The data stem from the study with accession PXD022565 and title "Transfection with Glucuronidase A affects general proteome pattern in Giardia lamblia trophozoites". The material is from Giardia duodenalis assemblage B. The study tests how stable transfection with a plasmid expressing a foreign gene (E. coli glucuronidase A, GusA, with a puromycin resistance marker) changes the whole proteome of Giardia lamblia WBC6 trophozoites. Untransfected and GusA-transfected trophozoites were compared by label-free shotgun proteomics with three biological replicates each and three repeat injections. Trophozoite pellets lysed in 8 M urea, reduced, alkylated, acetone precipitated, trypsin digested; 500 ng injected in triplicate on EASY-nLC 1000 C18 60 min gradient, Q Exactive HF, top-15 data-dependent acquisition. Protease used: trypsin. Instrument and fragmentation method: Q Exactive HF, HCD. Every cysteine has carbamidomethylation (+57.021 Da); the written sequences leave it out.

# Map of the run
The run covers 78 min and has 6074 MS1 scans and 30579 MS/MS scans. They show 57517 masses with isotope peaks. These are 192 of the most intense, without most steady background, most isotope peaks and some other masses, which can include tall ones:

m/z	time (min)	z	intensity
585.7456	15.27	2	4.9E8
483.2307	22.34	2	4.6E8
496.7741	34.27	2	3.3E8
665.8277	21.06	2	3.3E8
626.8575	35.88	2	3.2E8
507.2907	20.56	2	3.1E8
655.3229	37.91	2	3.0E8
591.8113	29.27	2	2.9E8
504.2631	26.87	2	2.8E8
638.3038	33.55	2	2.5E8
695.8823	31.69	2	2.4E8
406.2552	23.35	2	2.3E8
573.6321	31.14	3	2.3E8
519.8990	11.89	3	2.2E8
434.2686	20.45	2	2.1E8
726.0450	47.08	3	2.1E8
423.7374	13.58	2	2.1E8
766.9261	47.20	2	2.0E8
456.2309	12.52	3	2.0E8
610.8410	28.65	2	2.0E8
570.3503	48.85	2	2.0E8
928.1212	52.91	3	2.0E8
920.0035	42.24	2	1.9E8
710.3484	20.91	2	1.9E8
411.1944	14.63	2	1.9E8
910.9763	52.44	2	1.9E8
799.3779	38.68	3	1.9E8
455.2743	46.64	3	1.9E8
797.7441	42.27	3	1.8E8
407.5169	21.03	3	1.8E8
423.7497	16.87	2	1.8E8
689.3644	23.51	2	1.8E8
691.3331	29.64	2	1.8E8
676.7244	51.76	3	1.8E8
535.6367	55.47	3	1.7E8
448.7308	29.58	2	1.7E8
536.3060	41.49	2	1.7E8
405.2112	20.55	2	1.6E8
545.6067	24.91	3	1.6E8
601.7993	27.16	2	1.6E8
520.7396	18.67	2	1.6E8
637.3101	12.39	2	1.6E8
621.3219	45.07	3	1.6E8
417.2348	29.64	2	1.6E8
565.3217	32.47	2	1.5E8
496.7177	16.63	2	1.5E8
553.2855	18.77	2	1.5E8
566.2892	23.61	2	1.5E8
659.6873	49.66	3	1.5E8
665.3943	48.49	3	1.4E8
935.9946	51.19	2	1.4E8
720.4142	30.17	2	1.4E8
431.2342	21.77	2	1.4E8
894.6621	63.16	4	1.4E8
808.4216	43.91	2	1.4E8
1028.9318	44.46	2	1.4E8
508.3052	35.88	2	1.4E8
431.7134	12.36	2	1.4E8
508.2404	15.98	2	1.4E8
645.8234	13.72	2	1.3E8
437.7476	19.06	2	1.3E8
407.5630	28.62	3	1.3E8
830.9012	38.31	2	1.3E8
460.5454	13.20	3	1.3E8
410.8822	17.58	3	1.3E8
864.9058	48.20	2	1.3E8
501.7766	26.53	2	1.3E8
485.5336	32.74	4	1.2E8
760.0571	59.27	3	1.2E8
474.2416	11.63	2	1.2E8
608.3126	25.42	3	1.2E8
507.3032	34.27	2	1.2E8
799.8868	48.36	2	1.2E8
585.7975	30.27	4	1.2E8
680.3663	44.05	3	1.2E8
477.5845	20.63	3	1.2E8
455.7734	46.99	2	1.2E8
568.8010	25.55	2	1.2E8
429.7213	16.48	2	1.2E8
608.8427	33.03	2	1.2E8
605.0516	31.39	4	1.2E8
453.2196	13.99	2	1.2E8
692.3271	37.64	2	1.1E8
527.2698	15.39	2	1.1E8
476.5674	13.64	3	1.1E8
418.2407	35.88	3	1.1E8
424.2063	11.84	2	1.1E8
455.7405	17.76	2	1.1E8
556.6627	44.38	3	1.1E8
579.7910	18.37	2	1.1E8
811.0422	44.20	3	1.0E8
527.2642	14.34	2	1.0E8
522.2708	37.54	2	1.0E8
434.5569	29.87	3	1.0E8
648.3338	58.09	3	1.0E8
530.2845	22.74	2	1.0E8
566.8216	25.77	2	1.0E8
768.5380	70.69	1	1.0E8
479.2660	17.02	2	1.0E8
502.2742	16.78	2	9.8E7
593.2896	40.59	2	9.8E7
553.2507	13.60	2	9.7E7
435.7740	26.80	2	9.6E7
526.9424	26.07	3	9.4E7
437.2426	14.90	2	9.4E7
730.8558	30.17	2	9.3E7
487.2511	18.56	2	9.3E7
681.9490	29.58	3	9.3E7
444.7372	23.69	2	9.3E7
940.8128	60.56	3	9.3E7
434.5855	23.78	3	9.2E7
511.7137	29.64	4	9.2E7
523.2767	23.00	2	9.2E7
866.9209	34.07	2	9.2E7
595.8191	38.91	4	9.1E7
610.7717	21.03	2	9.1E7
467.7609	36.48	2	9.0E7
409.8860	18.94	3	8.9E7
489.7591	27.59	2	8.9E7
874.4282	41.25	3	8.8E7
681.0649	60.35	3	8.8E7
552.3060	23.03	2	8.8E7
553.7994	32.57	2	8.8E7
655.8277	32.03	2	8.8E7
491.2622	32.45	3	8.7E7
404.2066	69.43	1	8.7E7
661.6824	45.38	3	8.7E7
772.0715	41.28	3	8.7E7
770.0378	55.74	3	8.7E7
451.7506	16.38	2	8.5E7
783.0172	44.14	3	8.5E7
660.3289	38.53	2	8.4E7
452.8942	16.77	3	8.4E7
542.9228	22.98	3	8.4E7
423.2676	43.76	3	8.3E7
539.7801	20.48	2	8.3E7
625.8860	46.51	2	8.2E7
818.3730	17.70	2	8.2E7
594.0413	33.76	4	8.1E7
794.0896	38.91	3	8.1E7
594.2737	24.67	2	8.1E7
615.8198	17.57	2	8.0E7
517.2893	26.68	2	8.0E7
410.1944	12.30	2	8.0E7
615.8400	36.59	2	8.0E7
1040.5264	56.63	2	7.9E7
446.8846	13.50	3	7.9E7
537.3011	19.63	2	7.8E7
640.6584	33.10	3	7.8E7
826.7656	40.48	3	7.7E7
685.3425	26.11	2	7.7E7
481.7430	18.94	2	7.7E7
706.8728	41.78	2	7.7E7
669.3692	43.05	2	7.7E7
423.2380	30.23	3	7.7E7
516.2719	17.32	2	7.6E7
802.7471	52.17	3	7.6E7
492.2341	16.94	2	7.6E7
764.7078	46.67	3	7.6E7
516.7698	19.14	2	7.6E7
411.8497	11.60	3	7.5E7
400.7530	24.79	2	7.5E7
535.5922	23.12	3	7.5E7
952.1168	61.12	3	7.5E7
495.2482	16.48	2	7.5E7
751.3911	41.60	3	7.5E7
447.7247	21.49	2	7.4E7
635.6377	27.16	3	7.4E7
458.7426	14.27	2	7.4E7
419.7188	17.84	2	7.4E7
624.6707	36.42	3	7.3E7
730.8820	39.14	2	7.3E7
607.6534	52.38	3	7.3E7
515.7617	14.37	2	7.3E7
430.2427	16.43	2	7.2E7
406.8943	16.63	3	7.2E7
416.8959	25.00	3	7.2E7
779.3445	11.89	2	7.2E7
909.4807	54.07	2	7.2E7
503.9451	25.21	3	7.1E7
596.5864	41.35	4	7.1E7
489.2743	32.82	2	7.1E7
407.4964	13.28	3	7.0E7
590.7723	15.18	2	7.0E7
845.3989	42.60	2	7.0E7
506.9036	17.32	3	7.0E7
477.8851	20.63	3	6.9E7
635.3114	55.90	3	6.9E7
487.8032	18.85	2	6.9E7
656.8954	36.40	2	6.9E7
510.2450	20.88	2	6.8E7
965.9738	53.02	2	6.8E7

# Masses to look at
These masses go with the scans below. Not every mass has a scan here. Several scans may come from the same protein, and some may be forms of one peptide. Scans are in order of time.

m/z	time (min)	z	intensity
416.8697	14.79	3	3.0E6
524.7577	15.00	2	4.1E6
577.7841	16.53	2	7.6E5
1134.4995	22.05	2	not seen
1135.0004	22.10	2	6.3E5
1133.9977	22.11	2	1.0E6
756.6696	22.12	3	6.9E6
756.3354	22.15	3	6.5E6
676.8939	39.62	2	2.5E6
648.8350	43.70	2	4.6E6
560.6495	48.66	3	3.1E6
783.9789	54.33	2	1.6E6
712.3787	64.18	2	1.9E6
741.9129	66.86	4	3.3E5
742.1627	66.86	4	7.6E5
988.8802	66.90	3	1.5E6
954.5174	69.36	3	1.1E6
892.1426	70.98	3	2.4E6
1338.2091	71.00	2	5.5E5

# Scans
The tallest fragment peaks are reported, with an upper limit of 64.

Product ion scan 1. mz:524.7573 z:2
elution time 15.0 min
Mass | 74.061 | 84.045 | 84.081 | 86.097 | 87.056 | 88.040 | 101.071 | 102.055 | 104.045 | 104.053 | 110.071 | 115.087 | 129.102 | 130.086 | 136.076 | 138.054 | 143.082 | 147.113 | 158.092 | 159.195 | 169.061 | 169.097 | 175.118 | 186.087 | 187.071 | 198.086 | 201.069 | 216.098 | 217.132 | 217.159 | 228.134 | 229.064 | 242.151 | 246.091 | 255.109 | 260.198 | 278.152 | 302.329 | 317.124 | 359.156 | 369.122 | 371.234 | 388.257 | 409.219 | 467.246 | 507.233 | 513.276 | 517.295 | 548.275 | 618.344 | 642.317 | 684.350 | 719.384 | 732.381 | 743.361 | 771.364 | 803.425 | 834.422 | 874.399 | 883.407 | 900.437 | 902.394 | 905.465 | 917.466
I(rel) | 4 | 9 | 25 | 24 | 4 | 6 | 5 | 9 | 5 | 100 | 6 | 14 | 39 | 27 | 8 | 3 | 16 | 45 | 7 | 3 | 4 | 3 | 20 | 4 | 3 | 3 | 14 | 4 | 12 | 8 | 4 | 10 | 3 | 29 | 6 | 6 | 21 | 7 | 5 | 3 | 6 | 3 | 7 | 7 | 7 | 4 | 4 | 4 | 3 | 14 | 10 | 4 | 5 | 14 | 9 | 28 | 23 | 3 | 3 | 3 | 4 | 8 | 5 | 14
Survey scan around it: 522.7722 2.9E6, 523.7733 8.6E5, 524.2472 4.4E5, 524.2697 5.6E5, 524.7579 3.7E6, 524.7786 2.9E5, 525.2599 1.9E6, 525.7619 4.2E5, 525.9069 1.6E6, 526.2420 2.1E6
Interpreted peaks: {"y1 +K": 147.113, "y2 +I": 260.198, "y3 +Q": 388.257, "y4 +E": 517.295, "y5 +T": 618.344, "y6 +N": 732.381, "y7 +A": 803.425, "y8 +N": 917.466, "b2 +MN": 246.091, "b3 +A": 317.124, "b8": 902.394, "y1-H2O": 129.102, "y1-NH3": 130.086, "y3-NH3": 371.234, "y8-NH3": 900.437, "b2-NH3": 229.064, "int(NA-CO)": 158.092, "int(NA)": 186.087, "int(NT-H2O)": 198.086, "int(NT)": 216.098, "int(QI)": 242.151, "int(TEQ)": 359.156, "Imm-T": 74.061, "Imm-E-H2O": 84.045, "Imm-K-NH3": 84.081, "Imm-L/I": 86.097, "Imm-N": 87.056, "Imm-Q": 101.071, "Imm-E": 102.055, "Imm-M": 104.053}
ID: MNANTEQIK
How sure: high

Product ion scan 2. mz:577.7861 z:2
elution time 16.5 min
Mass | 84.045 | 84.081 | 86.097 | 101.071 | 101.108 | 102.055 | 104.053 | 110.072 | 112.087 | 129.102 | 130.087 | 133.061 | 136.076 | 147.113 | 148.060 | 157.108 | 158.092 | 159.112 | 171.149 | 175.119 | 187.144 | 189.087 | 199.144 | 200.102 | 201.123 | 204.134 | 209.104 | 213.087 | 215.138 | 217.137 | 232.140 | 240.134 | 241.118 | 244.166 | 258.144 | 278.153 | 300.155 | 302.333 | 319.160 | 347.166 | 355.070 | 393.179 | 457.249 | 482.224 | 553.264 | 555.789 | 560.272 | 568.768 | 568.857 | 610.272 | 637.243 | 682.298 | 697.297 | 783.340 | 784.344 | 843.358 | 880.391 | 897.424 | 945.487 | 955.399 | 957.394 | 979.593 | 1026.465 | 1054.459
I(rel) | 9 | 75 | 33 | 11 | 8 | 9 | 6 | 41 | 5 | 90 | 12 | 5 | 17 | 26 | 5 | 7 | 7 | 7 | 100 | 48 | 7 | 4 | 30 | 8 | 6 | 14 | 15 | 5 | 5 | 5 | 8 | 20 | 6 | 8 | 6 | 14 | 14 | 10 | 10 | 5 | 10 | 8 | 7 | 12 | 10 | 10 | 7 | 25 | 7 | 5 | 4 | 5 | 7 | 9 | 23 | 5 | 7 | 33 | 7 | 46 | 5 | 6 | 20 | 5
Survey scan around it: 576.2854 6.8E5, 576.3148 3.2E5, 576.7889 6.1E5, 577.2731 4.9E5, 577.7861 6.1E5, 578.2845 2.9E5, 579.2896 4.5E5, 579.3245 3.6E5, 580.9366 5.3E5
Interpreted peaks: {"y1 +R": 175.119, "y4 +FQC": 610.272, "y6 +SS": 784.344, "y7 +L": 897.424, "y8 +E": 1026.465, "b2 +KE": 258.144, "y1-H2O": 157.108, "y1-NH3": 158.092, "y7-NH3": 880.391, "b2-H2O": 240.134, "b2-NH3": 241.118, "a1": 101.108, "Imm-E-H2O": 84.045, "Imm-K-NH3": 84.081, "Imm-L/I": 86.097, "Imm-Q": 101.071, "Imm-E": 102.055, "Imm-R-NH3": 112.087}
ID: KELSSFQCR
How sure: high
Likely also present: VVGDTEAYDGK [z=2] - y1 147.113, b2 199.144, y2 204.134, y3 319.160, y4 482.224, y5 553.264, y9 955.399

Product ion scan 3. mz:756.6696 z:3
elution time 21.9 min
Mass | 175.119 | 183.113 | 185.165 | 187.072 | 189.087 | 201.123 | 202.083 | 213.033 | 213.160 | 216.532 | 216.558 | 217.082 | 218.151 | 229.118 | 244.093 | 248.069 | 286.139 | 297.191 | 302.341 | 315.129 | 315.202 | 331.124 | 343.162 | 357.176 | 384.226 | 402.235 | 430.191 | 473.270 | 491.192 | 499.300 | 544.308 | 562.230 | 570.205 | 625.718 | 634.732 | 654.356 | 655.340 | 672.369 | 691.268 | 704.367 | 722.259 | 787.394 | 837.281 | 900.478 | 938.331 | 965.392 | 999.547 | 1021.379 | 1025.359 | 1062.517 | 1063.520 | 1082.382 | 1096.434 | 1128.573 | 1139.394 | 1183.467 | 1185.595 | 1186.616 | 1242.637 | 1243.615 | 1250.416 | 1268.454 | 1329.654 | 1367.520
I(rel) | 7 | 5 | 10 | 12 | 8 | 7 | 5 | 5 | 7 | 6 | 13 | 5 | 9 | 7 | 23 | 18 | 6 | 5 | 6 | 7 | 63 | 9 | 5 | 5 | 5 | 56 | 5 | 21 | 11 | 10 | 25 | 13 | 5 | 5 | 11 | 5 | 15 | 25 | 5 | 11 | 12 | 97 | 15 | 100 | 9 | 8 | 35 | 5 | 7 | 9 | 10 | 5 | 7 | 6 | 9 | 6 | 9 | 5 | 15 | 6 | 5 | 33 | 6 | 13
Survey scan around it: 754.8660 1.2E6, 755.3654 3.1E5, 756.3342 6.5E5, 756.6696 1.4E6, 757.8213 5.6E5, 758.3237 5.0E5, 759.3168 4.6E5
Interpreted peaks: {"y2 +AK": 218.151, "y3 +P": 315.202, "y4 +S": 402.235, "y5 +A": 473.270, "y6 +A": 544.308, "y7 +Q": 672.369, "y8 +D": 787.394, "y9 +I": 900.478, "y10 +V": 999.547, "y11 +E": 1128.573, "y12 +G": 1185.595, "y13 +G": 1242.637, "y14 +S": 1329.654, "b2 +SC": 248.069, "b4 +KD": 491.192, "b5 +A": 562.230, "b6 +C": 722.259, "b7 +D": 837.281, "b8 +T": 938.331, "b9 +S": 1025.359, "b10 +G": 1082.382, "b11 +G": 1139.394, "b11²⁺": 570.205, "b12 +E": 1268.454, "b12²⁺": 634.732, "b13 +V": 1367.520, "y2-NH3": 201.123, "y3-H2O": 297.191, "y4-H2O": 384.226, "y7-H2O": 654.356, "y7-NH3": 655.340, "b12-H2O²⁺": 625.718, "int(VI-CO)": 185.165, "int(DA)": 187.072, "int(TS)": 189.087, "int(SGG)": 202.083, "int(VI)": 213.160, "int(DT)": 217.082, "int(EV)": 229.118, "int(DQ)": 244.093, "int(GEV)": 286.139, "int(DQA)": 315.129, "int(SGGE)": 331.124, "int(GGEV)": 343.162, "int(IDQ)": 357.176}
ID: SCKDACDTSGGEVIDQAASPAK via the M+1 peak
How sure: high

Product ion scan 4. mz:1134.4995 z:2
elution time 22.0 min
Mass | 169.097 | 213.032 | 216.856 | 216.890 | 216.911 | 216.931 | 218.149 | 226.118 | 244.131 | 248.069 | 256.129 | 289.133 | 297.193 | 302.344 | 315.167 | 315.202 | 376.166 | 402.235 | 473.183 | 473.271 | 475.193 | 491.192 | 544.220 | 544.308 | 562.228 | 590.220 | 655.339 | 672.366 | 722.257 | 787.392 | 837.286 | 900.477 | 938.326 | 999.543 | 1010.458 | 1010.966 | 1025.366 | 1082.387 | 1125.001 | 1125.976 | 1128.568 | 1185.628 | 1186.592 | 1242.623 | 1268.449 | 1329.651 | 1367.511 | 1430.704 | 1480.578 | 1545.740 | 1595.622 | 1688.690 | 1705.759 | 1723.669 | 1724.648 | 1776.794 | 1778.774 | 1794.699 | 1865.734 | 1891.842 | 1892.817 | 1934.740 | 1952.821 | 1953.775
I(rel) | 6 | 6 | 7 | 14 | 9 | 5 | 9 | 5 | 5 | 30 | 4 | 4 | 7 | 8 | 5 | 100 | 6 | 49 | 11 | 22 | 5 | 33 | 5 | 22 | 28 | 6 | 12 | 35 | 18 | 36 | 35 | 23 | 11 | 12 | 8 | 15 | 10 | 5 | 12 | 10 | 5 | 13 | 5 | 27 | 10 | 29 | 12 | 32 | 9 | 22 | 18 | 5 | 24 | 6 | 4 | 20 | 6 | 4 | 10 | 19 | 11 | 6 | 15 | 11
Interpreted peaks: {"y2 +AK": 218.149, "y3 +P": 315.202, "y4 +S": 402.235, "y5 +A": 473.271, "y6 +A": 544.308, "y7 +Q": 672.366, "y8 +D": 787.392, "y9 +I": 900.477, "y10 +V": 999.543, "y11 +E": 1128.568, "y12 +G": 1185.628, "y13 +G": 1242.623, "y14 +S": 1329.651, "y15 +T": 1430.704, "y16 +D": 1545.740, "y17 +C": 1705.759, "y18 +A": 1776.794, "y19 +D": 1891.842, "y20²⁺ +K": 1010.458, "b2 +SC": 248.069, "b3 +K": 376.166, "b4 +D": 491.192, "b5 +A": 562.228, "b6 +C": 722.257, "b7 +D": 837.286, "b8 +T": 938.326, "b9 +S": 1025.366, "b10 +G": 1082.387, "b12 +GE": 1268.449, "b13 +V": 1367.511, "b14 +I": 1480.578, "b15 +D": 1595.622, "b16 +Q": 1723.669, "b17 +A": 1794.699, "b18 +A": 1865.734, "b19 +S": 1952.821, "y3-H2O": 297.193, "y7-NH3": 655.339, "b4-H2O": 473.183, "b5-H2O": 544.220, "parent-H2O²⁺": 1125.001, "int(PA)": 169.097, "int(KD)": 244.131, "int(ASP)": 256.129, "int(CK)": 289.133, "int(KDA)": 315.167, "int(CKDA)": 475.193, "y20²⁺ M+1": 1010.966}
ID: SCKDACDTSGGEVIDQAASPAK via the M+1 peak
How sure: high

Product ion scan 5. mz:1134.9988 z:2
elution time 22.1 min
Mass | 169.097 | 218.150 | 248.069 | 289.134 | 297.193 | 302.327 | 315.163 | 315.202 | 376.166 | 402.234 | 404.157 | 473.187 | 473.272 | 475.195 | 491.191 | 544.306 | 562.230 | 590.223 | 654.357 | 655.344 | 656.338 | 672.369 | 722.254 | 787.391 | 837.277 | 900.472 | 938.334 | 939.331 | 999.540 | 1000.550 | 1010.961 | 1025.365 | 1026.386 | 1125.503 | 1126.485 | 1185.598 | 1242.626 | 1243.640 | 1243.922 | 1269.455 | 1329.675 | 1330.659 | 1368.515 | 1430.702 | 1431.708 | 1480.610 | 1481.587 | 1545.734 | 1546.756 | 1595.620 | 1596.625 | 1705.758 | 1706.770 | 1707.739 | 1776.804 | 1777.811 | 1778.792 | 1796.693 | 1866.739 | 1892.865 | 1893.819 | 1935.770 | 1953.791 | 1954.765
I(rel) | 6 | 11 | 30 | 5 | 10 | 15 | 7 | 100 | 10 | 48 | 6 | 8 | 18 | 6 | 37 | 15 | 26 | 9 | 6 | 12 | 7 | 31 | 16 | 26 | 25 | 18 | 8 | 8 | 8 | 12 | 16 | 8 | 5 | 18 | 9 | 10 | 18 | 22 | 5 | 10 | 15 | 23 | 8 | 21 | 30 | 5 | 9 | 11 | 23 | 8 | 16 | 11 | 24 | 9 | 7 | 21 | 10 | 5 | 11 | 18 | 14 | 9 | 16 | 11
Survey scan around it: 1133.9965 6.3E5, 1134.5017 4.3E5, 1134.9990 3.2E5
Interpreted peaks: {"y2 +AK": 218.150, "y3 +P": 315.202, "y4 +S": 402.234, "y5 +A": 473.272, "y6 +A": 544.306, "y7 +Q": 672.369, "y8 +D": 787.391, "y9 +I": 900.472, "y10 +V": 999.540, "y12 +GE": 1185.598, "y13 +G": 1242.626, "y14 +S": 1329.675, "y15 +T": 1430.702, "y16 +D": 1545.734, "y17 +C": 1705.758, "y18 +A": 1776.804, "b2 +SC": 248.069, "b3 +K": 376.166, "b4 +D": 491.191, "b5 +A": 562.230, "b6 +C": 722.254, "b7 +D": 837.277, "b8 +T": 938.334, "b9 +S": 1025.365, "b14": 1480.610, "b15 +D": 1595.620, "y3-H2O": 297.193, "y7-H2O": 654.357, "y7-NH3": 655.344, "y14-H2O²⁺": 656.338, "b4-H2O": 473.187, "b19-NH3": 1935.770, "parent-NH3²⁺": 1125.503, "int(PA)": 169.097, "int(CK)": 289.134, "int(CKD)": 404.157, "int(CKDA)": 475.195, "b8 M+1": 939.331, "y10 M+1": 1000.550, "y13 M+1": 1243.640, "y15 M+1": 1431.708, "b15 M+1": 1596.625, "y17 M+1": 1706.770, "y18 M+1": 1777.811}
ID: SCKDACDTSGGEVIDQAASPAK via the M+2 peak
How sure: high

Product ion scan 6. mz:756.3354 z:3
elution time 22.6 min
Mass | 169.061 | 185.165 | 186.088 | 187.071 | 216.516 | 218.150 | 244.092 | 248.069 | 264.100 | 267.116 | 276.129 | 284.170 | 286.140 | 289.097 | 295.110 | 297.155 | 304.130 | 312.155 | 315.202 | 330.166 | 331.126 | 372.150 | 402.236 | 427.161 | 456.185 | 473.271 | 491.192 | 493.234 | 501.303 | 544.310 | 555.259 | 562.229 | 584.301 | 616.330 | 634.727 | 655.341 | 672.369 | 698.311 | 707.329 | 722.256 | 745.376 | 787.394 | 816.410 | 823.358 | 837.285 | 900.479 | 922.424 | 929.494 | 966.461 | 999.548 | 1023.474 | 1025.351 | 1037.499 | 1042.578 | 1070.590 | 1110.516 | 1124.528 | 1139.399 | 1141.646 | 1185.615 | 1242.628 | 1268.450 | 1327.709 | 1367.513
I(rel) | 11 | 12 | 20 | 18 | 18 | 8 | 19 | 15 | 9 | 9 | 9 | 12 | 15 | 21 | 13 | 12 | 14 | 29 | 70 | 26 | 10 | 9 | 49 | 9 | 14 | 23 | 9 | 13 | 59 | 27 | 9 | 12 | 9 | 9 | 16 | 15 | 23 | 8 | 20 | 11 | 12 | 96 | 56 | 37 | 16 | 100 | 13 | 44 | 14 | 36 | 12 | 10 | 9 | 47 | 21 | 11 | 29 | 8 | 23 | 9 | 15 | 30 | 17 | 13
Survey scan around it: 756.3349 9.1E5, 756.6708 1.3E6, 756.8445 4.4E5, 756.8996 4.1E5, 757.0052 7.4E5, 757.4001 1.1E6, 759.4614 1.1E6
Interpreted peaks: {"y2 +AK": 218.150, "y3 +P": 315.202, "y4 +S": 402.236, "y5 +A": 473.271, "y6 +A": 544.310, "y7 +Q": 672.369, "y8 +D": 787.394, "y9 +I": 900.479, "y10 +V": 999.548, "y12 +GE": 1185.615, "y13 +G": 1242.628, "b2 +SC": 248.069, "b4 +KD": 491.192, "b5 +A": 562.229, "b6 +C": 722.256, "b7 +D": 837.285, "b9 +TS": 1025.351, "b11 +GG": 1139.399, "b12 +E": 1268.450, "b12²⁺": 634.727, "b13 +V": 1367.513, "y7-NH3": 655.341, "y12-H2O²⁺": 584.301, "int(DA)": 187.071, "int(DQ)": 244.092, "int(GEV)": 286.140, "int(SGGE)": 331.126}
ID: SCKDACDTSGGEVIDQAASPAK
How sure: high

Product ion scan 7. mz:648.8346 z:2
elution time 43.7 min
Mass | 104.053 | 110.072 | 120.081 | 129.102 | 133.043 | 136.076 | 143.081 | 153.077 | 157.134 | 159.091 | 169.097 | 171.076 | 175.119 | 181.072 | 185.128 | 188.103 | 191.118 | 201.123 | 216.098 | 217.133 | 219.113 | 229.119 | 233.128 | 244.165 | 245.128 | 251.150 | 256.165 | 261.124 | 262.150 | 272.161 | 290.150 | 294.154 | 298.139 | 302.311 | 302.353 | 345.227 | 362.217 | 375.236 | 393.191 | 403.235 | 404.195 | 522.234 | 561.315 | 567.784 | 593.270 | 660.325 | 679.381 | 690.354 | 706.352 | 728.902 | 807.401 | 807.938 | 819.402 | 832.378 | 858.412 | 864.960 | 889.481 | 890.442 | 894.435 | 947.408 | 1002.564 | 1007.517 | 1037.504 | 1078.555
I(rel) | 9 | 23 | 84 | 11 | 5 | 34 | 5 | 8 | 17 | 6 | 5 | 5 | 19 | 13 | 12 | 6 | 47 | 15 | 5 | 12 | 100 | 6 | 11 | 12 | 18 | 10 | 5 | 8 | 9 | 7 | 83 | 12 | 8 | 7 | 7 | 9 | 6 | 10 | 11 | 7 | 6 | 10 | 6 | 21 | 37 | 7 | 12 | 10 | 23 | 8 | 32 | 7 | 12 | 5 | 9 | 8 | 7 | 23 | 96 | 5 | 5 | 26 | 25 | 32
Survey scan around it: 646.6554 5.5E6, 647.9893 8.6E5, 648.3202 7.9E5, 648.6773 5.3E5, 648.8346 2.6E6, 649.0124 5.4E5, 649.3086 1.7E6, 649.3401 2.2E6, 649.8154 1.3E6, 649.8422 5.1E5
Interpreted peaks: {"y1 +R": 175.119, "y2 +S": 262.150, "y3 +M": 393.191, "y4 +E": 522.234, "y5 +A": 593.270, "y6 +L": 706.352, "y7 +T": 807.401, "y8 +S": 894.435, "y9 +I": 1007.517, "y10 +A": 1078.555, "b2 +FA": 219.113, "b3 +A": 290.150, "b4 +I": 403.235, "a2": 191.118, "int(AA)": 143.081, "int(AI-CO)": 157.134, "int(AI)": 185.128, "int(IS)": 201.123, "int(AAI)": 256.165, "int(AIS)": 272.161, "Imm-M": 104.053, "Imm-F": 120.081}
ID: FAAISTLAEMSR
How sure: low
Other contenders: FAALSTLAEMSR [low]
Mass alone cannot separate the I and L versions.
Likely also present: YPFAEEWLSR [z=2] - b2 261.124, y3 375.236, y4 561.315, y5 690.354, y6 819.402, y7 890.442, y8 1037.504

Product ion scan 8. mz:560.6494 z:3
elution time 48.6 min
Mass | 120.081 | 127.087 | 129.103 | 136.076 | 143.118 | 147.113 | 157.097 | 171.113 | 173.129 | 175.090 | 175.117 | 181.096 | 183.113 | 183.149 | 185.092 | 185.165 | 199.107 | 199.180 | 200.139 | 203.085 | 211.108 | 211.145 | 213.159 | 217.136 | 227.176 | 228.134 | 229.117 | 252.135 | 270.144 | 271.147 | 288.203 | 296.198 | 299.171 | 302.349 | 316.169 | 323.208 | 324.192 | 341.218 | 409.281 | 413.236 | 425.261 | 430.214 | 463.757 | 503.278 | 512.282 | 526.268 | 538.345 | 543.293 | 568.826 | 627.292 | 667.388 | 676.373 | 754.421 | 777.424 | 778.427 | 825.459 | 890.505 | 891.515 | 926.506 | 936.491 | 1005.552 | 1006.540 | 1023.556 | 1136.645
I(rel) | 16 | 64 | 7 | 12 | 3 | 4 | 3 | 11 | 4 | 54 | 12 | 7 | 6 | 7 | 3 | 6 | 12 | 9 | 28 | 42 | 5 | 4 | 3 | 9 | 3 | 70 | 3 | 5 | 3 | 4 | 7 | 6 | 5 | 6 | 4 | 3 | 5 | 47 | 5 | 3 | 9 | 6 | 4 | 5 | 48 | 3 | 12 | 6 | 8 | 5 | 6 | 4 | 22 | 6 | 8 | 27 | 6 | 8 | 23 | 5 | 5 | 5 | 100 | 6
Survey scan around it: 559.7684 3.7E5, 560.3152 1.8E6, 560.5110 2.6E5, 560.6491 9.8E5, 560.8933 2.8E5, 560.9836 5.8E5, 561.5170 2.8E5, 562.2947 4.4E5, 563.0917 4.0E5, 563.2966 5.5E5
Interpreted peaks: {"y1 +R": 175.117, "y2 +L": 288.203, "y3 +H": 425.261, "y4 +L": 538.345, "y5 +E": 667.388, "y6 +S": 754.421, "y7 +A": 825.459, "y7²⁺": 413.236, "y8 +T": 926.506, "y8²⁺": 463.757, "y9 +P": 1023.556, "y9²⁺": 512.282, "y10 +L": 1136.645, "y10²⁺": 568.826, "b2 +AM": 203.085, "b3 +I": 316.169, "b4 +N": 430.214, "b5 +L": 543.293, "y9-H2O": 1005.552, "y9-NH3": 1006.540, "y9-H2O²⁺": 503.278, "b5-NH3": 526.268, "a2": 175.090, "int(PT-CO)": 171.113, "int(PT-H2O)": 181.096, "int(LP-CO)": 183.149, "int(PT)": 199.107, "int(LL-CO)": 199.180, "int(IN-CO)": 200.139, "int(LP)": 211.145, "int(LL)": 227.176, "int(IN)": 228.134, "int(PTA-H2O)": 252.135, "int(PTA)": 270.144, "int(INL)": 341.218}
ID: AMINLLPTASELHLR via the M+1 peak
How sure: high

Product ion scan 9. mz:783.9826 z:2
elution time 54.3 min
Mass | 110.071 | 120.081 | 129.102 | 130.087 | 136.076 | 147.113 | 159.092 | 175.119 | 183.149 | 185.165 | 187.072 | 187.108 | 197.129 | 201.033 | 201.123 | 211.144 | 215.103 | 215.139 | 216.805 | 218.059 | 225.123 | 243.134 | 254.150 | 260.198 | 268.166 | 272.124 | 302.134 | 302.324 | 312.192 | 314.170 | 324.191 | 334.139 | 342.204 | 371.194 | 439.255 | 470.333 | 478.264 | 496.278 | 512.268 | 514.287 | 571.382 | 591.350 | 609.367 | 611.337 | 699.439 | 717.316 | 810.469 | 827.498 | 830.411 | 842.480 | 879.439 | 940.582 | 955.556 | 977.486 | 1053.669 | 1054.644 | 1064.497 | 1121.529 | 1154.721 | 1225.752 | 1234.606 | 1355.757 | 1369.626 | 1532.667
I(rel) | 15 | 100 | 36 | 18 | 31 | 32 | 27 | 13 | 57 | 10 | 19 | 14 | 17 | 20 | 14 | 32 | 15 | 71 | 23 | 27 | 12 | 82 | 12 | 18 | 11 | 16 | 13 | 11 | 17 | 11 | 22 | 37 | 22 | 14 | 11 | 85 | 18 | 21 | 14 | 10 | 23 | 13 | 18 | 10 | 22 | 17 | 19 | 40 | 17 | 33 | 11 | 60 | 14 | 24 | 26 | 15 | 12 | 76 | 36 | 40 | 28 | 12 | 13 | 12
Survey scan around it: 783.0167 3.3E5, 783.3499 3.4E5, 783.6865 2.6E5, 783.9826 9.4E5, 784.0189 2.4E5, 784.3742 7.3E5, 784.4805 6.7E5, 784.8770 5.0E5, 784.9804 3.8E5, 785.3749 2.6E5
Interpreted peaks: {"y1 +K": 147.113, "y2 +L": 260.198, "y4 +PL": 470.333, "y5 +T": 571.382, "y6 +Q": 699.439, "y7 +Q": 827.498, "y8 +L": 940.582, "y9 +L": 1053.669, "y10 +T": 1154.721, "y11 +A": 1225.752, "b2 +EL": 243.134, "b3 +V": 342.204, "b5 +AT": 514.287, "y1-H2O": 129.102, "y1-NH3": 130.087, "y7-NH3": 810.469, "b2-H2O": 225.123, "b3-H2O": 324.191, "b5-H2O": 496.278, "b6-H2O": 609.367, "a2": 215.139, "int(PL-CO)": 183.149, "int(PL)": 211.144, "int(TPL)": 312.192}
ID: ELVATLLQQTPLLK
How sure: fairly high
Likely also present: DAFLGSFLYEYSR [z=2] - y1 175.119, b2 187.072, b3 334.139, y5 717.316, y9 1121.529, y10 1234.606

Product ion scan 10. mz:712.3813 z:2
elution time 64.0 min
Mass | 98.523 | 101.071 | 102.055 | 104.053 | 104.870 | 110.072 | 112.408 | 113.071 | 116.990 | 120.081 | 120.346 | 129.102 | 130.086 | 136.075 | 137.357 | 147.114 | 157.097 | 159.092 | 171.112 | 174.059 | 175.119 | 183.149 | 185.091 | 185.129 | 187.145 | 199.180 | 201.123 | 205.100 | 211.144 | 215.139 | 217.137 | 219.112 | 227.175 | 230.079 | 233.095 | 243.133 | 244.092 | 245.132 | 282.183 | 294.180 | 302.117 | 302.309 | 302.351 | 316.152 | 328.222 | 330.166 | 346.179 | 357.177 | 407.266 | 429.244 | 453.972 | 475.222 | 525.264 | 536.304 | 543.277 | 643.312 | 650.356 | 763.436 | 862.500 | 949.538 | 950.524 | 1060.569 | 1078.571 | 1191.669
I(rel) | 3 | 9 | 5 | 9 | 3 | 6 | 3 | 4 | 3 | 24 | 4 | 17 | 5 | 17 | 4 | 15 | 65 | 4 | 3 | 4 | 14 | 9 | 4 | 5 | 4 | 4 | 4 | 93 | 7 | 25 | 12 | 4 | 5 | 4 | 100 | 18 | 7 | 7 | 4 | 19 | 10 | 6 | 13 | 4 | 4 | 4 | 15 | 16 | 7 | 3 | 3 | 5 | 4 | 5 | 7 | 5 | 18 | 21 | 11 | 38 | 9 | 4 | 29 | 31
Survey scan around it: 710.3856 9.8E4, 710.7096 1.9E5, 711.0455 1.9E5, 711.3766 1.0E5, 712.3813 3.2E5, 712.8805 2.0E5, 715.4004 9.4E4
Interpreted peaks: {"y1 +K": 147.114, "y2 +F": 294.180, "y3 +I": 407.266, "y4 +E": 536.304, "y5 +N": 650.356, "y6 +I": 763.436, "y7 +V": 862.500, "y8 +S": 949.538, "y9 +E": 1078.571, "y10 +L": 1191.669, "b2 +TM": 233.095, "b3 +L": 346.179, "b4 +E": 475.222, "y1-H2O": 129.102, "y1-NH3": 130.086, "y9-H2O": 1060.569, "b6-H2O": 643.312, "a2": 205.100, "int(LE-CO)": 215.139, "int(ML-CO)": 217.137, "int(LE)": 243.133, "int(NE)": 244.092, "int(ML)": 245.132, "int(ESV)": 316.152, "int(LES)": 330.166, "int(INE)": 357.177, "Imm-E": 102.055, "Imm-M": 104.053, "Imm-F": 120.081}
ID: TMLESVINEIFK
How sure: high

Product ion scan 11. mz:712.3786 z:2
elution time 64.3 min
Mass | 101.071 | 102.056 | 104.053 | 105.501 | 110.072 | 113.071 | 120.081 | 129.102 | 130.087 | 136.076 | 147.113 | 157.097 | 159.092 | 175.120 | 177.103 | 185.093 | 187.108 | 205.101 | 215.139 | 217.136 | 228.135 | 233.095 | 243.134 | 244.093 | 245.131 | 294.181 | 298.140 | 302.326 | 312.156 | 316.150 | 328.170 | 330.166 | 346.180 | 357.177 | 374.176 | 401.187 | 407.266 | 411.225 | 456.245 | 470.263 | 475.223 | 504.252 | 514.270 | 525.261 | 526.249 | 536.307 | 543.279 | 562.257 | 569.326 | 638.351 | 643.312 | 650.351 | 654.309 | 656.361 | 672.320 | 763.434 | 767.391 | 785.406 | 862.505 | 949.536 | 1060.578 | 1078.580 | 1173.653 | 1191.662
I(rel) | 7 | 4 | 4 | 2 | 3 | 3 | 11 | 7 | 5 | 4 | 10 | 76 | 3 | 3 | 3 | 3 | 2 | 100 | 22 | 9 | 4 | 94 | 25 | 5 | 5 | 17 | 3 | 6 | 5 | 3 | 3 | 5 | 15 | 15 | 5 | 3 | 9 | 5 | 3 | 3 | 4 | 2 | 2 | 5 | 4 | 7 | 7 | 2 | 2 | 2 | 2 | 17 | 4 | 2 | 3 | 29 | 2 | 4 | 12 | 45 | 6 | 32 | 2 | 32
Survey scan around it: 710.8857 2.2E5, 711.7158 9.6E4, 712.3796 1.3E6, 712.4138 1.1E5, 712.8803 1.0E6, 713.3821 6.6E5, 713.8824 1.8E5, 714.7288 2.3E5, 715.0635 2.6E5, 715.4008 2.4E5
The same precursor as scan 10 and at about the same time. The peaks in common include scan 10's y3, y4, y5, y6, y7, y8, y9 and y10.
Interpreted peaks: {"y1 +K": 147.113, "y2 +F": 294.181, "y3 +I": 407.266, "y4 +E": 536.307, "y5 +N": 650.351, "y6 +I": 763.434, "y7 +V": 862.505, "y8 +S": 949.536, "y9 +E": 1078.580, "y10 +L": 1191.662, "b2 +TM": 233.095, "b3 +L": 346.180, "b4 +E": 475.223, "b5 +S": 562.257, "y1-H2O": 129.102, "y1-NH3": 130.087, "y10-H2O": 1173.653, "b3-H2O": 328.170, "b6-H2O": 643.312, "a2": 205.101, "int(SV)": 187.108, "int(LE-CO)": 215.139, "int(ML-CO)": 217.136, "int(IN)": 228.135, "int(LE)": 243.134, "int(NE)": 244.093, "int(ML)": 245.131, "int(ESV-H2O)": 298.140, "int(LES-H2O)": 312.156, "int(ESV)": 316.150, "int(LES)": 330.166, "int(INE)": 357.177, "int(MLE)": 374.176, "int(VINE)": 456.245, "int(INEI)": 470.263, "Imm-E": 102.056, "Imm-M": 104.053, "Imm-F": 120.081}
ID: TMLESVINEIFK
How sure: high

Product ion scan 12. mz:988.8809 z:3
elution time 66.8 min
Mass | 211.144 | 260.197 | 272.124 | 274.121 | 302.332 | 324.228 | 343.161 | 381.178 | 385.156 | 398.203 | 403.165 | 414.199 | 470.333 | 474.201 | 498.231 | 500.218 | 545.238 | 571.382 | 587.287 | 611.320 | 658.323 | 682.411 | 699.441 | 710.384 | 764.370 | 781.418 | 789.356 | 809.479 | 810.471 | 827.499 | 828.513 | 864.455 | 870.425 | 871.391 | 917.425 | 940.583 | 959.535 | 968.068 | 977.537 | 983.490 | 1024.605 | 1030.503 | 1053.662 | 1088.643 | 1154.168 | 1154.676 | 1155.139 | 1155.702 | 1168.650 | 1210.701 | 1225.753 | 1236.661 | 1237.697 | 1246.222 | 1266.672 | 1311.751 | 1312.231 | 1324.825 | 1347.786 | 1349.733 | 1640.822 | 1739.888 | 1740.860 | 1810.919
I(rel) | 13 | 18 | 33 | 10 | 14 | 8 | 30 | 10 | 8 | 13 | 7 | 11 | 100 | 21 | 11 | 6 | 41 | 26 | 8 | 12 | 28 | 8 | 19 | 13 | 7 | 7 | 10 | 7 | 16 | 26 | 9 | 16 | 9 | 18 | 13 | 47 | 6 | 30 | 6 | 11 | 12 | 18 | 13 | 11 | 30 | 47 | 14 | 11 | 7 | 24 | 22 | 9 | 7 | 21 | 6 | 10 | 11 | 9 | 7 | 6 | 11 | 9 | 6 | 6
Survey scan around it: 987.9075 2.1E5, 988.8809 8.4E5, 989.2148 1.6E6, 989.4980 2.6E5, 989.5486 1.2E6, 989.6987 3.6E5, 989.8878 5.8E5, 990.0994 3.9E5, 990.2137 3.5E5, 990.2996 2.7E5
Against scan 9, this peptide measures about 1397.67 Da heavier. The peaks in common include scan 9's y2, y4, y5, y6, y7, y8, y9 and y11. Moved by the same mass: that scan's b2 to 1640.822 (b15 here), b3 to 1739.888 (b16 here).
Interpreted peaks: {"y2 +LK": 260.197, "y4 +PL": 470.333, "y5 +T": 571.382, "y6 +Q": 699.441, "y7 +Q": 827.499, "y8 +L": 940.583, "y9 +L": 1053.662, "y11 +AT": 1225.753, "y12 +V": 1324.825, "y17²⁺": 968.068, "y18²⁺ +I": 1024.605, "y19²⁺ +Q": 1088.643, "y20²⁺ +M": 1154.168, "y21²⁺ +I": 1210.701, "y22²⁺ +A": 1246.222, "y23²⁺ +M": 1311.751, "b3 +AAE": 272.124, "b4 +A": 343.161, "b5 +M": 474.201, "b6 +A": 545.238, "b7 +I": 658.323, "b8 +M": 789.356, "b9 +Q": 917.425, "b10 +I": 1030.503, "b14²⁺": 764.370, "b15 +L": 1640.822, "b16 +V": 1739.888, "b17 +A": 1810.919, "y6-NH3": 682.411, "y7-H2O": 809.479, "y7-NH3": 810.471, "y22-NH3²⁺": 1237.697, "int(IP)": 211.144, "int(AMA)": 274.121, "int(PLL)": 324.228, "int(AEAM)": 403.165, "int(PDRE)": 498.231, "int(PDRELV)": 710.384, "y20²⁺ M+1": 1154.676}
ID: AAEAMAIMQIPDRELVATLLQQTPLLK
How sure: high

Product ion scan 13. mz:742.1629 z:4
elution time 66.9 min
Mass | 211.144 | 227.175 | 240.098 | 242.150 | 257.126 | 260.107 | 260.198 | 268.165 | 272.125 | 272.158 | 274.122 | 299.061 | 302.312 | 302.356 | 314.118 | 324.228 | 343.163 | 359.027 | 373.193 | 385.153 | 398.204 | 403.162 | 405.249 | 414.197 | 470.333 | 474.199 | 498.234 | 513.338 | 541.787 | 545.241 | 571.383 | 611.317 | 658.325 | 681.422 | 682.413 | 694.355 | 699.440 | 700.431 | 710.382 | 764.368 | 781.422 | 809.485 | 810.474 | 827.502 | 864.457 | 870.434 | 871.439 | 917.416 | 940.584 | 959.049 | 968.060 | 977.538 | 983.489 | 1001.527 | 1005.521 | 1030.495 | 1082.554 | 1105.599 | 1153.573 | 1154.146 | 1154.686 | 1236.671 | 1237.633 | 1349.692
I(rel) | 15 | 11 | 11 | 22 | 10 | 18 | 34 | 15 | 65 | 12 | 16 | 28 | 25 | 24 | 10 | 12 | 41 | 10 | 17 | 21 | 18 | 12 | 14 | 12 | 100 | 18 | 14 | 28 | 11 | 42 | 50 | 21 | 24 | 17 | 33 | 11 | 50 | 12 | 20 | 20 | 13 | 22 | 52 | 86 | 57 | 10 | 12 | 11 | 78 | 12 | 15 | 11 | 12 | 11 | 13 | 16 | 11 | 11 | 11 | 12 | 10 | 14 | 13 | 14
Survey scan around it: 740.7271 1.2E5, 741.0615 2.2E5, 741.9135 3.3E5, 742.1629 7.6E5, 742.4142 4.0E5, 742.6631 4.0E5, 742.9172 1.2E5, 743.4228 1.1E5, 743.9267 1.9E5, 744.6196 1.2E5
Interpreted peaks: {"y2 +LK": 260.198, "y4 +PL": 470.333, "y5 +T": 571.383, "y6 +Q": 699.440, "y7 +Q": 827.502, "y8 +L": 940.584, "y17²⁺": 968.060, "y20²⁺ +MQI": 1154.146, "b3 +AAE": 272.125, "b4 +A": 343.163, "b5 +M": 474.199, "b6 +A": 545.241, "b7 +I": 658.325, "b9 +MQ": 917.416, "b10 +I": 1030.495, "b14²⁺": 764.368, "b16²⁺ +LV": 870.434, "y6-H2O": 681.422, "y6-NH3": 682.413, "y7-H2O": 809.485, "y7-NH3": 810.474, "y7-H2O²⁺": 405.249, "y17-H2O²⁺": 959.049, "int(IP)": 211.144, "int(LL)": 227.175, "int(QI)": 242.150, "int(QQ)": 257.126, "int(MQ)": 260.107, "int(VAT)": 272.158, "int(AMA)": 274.122, "int(PLL)": 324.228, "int(IMQ)": 373.193, "int(AEAM)": 403.162, "int(PDRE)": 498.234, "int(PDREL)": 611.317, "int(PDRELV)": 710.382}
ID: AAEAMAIMQIPDRELVATLLQQTPLLK via the M+1 peak
How sure: high

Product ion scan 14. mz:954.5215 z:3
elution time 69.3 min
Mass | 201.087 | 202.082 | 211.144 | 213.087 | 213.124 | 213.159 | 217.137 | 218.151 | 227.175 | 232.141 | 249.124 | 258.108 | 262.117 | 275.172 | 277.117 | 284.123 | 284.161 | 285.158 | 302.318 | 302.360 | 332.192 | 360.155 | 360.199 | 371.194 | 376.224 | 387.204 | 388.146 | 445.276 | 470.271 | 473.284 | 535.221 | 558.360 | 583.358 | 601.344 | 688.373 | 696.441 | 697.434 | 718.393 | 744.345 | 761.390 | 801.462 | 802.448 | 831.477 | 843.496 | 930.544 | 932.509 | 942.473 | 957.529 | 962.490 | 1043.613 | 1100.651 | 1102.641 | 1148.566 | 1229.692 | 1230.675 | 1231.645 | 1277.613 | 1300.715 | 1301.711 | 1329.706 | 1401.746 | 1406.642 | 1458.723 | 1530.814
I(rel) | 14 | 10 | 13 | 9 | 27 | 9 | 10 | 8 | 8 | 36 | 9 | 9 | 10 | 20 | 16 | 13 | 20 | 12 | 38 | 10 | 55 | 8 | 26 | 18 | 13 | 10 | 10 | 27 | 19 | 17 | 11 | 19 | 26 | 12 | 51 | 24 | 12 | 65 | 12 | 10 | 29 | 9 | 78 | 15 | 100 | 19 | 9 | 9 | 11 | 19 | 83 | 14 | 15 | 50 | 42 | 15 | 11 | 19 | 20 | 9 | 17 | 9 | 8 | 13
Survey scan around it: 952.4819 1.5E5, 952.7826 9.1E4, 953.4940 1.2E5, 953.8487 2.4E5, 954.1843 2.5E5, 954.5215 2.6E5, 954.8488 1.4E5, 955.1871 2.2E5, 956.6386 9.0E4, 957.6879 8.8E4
Interpreted peaks: {"y2 +AK": 218.151, "y3 +G": 275.172, "y4 +G": 332.192, "y5 +L": 445.276, "y6 +L": 558.360, "y7 +C": 718.393, "y8 +L": 831.477, "y9 +V": 930.544, "y10 +I": 1043.613, "y11 +G": 1100.651, "y12 +E": 1229.692, "y13 +A": 1300.715, "y15 +ET": 1530.814, "y27²⁺": 1401.746, "b5": 470.271, "b6 +L": 583.358, "b7 +L": 696.441, "b8 +F": 843.496, "b13": 1329.706, "a13": 1301.711, "int(AE)": 201.087, "int(NS)": 202.082, "int(VL)": 213.159, "int(LL)": 227.175, "int(AEG)": 258.108, "int(FN)": 262.117, "int(GQV)": 285.158, "int(AEGI)": 371.194, "int(LCL)": 387.204, "int(NSAD)": 388.146}
ID: GKGQVLLFNSADVETAEGIVLCLLGGAK via the M+2 peak
How sure: fairly high

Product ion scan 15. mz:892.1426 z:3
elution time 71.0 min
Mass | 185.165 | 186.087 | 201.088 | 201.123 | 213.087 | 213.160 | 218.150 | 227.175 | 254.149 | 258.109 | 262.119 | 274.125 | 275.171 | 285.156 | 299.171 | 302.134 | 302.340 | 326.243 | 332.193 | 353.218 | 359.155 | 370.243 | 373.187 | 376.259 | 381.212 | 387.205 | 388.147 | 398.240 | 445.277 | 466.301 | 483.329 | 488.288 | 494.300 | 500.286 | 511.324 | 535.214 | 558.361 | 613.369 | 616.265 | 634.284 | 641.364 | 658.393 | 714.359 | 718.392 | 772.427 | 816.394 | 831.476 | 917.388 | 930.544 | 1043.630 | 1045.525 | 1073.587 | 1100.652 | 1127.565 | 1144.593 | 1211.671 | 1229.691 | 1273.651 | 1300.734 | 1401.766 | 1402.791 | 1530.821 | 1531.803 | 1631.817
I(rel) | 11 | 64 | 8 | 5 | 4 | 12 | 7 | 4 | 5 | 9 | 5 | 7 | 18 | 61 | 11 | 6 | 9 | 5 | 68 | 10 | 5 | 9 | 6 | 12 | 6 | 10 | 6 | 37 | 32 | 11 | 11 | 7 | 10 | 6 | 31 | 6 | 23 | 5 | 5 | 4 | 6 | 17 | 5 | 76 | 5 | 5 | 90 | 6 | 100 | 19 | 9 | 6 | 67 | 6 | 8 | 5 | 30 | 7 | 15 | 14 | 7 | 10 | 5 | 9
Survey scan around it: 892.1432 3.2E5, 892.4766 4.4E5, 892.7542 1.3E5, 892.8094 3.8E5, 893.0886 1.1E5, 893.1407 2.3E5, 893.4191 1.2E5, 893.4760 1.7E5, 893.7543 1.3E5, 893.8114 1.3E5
Interpreted peaks: {"y2 +AK": 218.150, "y3 +G": 275.171, "y4 +G": 332.193, "y5 +L": 445.277, "y6 +L": 558.361, "y7 +C": 718.392, "y8 +L": 831.476, "y9 +V": 930.544, "y10 +I": 1043.630, "y11 +G": 1100.652, "y12 +E": 1229.691, "y13 +A": 1300.734, "y14 +T": 1401.766, "y15 +E": 1530.821, "b2 +GQ": 186.087, "b3 +V": 285.156, "b4 +L": 398.240, "b5 +L": 511.324, "b6 +F": 658.393, "b10": 1045.525, "b11 +V": 1144.593, "b12 +E": 1273.651, "y2-NH3": 201.123, "y12-H2O": 1211.671, "b4-NH3": 381.212, "b5-NH3": 494.300, "b6-NH3": 641.364, "b11-NH3": 1127.565, "a4": 370.243, "a5": 483.329, "int(VL-CO)": 185.165, "int(AE)": 201.088, "int(VL)": 213.160, "int(LL)": 227.175, "int(AEG)": 258.109, "int(FN)": 262.119, "int(LC)": 274.125, "int(LGGA)": 299.171, "int(ETA)": 302.134, "int(VLL)": 326.243, "int(TAEG)": 359.155, "int(LCL)": 387.205, "int(NSAD)": 388.147, "int(LLFN)": 488.288}
ID: GQVLLFNSADVETAEGIVLCLLGGAK
How sure: high

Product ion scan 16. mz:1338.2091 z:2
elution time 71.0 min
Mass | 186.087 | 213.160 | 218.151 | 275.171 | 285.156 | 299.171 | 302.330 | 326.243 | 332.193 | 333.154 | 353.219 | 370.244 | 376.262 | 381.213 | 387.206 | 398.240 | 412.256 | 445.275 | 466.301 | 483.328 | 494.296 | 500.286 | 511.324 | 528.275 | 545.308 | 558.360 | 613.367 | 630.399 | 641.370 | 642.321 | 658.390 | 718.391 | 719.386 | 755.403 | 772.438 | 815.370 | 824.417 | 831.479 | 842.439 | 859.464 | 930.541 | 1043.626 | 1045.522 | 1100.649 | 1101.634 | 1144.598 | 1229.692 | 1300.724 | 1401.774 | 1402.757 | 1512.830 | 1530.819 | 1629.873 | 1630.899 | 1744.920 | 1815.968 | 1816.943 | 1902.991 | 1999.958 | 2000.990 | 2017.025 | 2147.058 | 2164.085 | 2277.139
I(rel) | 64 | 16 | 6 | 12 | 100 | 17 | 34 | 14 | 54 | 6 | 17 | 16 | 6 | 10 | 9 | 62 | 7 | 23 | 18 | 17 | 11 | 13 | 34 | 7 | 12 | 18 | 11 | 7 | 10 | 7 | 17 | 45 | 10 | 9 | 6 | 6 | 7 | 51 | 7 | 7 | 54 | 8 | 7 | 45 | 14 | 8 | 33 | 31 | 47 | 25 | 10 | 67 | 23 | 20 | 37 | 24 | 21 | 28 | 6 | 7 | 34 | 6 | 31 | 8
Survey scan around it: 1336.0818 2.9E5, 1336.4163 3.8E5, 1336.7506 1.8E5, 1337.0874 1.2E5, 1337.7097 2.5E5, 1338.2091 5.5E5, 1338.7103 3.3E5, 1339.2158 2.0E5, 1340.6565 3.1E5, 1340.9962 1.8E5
Interpreted peaks: {"y2 +AK": 218.151, "y3 +G": 275.171, "y4 +G": 332.193, "y5 +L": 445.275, "y6 +L": 558.360, "y7 +C": 718.391, "y8 +L": 831.479, "y9 +V": 930.541, "y10 +I": 1043.626, "y11 +G": 1100.649, "y12 +E": 1229.692, "y13 +A": 1300.724, "y14 +T": 1401.774, "y15 +E": 1530.819, "y16 +V": 1629.873, "y17 +D": 1744.920, "y18 +A": 1815.968, "y19 +S": 1902.991, "y20 +N": 2017.025, "y21 +F": 2164.085, "b2 +GQ": 186.087, "b3 +V": 285.156, "b4 +L": 398.240, "b5 +L": 511.324, "b6 +F": 658.390, "b7 +N": 772.438, "b8 +S": 859.464, "b10 +AD": 1045.522, "b11 +V": 1144.598, "y21-NH3": 2147.058, "b4-NH3": 381.213, "b5-NH3": 494.296, "b6-NH3": 641.370, "b7-NH3": 755.403, "b8-NH3": 842.439, "a4": 370.244, "a5": 483.328, "a6": 630.399, "int(VL)": 213.160, "int(LGGA)": 299.171, "int(VLL)": 326.243, "int(LCL)": 387.206, "int(LCLL)": 500.286}
ID: GQVLLFNSADVETAEGIVLCLLGGAK via the M+1 peak
How sure: high

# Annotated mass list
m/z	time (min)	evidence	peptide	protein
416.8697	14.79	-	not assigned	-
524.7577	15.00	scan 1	MNANTEQIK	-
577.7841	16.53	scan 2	KELSSFQCR	-
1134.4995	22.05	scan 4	SCKDACDTSGGEVIDQAASPAK via the M+1 peak	-
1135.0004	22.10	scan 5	SCKDACDTSGGEVIDQAASPAK via the M+2 peak	-
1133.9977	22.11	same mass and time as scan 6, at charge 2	SCKDACDTSGGEVIDQAASPAK	-
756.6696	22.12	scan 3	SCKDACDTSGGEVIDQAASPAK via the M+1 peak	-
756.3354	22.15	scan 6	SCKDACDTSGGEVIDQAASPAK	-
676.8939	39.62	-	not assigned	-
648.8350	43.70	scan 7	FAAISTLAEMSR (I or L uncertain)	Alpha adaptin (A0A132NS38)
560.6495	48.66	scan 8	AMINLLPTASELHLR via the M+1 peak	Alpha adaptin (A0A132NS38)
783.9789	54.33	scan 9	ELVATLLQQTPLLK	Alpha adaptin (A0A132NS38)
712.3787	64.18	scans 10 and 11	TMLESVINEIFK	Alpha adaptin (A0A132NS38)
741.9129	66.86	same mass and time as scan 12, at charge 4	AAEAMAIMQIPDRELVATLLQQTPLLK	Alpha adaptin (A0A132NS38)
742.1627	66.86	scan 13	AAEAMAIMQIPDRELVATLLQQTPLLK via the M+1 peak	Alpha adaptin (A0A132NS38)
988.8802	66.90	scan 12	AAEAMAIMQIPDRELVATLLQQTPLLK	Alpha adaptin (A0A132NS38)
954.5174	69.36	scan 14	GKGQVLLFNSADVETAEGIVLCLLGGAK via the M+2 peak	Alpha adaptin (A0A132NS38)
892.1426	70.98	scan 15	GQVLLFNSADVETAEGIVLCLLGGAK	Alpha adaptin (A0A132NS38)
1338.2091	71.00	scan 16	GQVLLFNSADVETAEGIVLCLLGGAK via the M+1 peak	Alpha adaptin (A0A132NS38)

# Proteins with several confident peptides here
- Scans 7, 8, 9, 10, 11, 12, 13, 14, 15 and 16: 7 peptides of Alpha adaptin (QR46_3163, A0A132NS38). These scans cover residues 281-292, 351-362, 391-418, 464-478 and 633-659 of its 784 residues.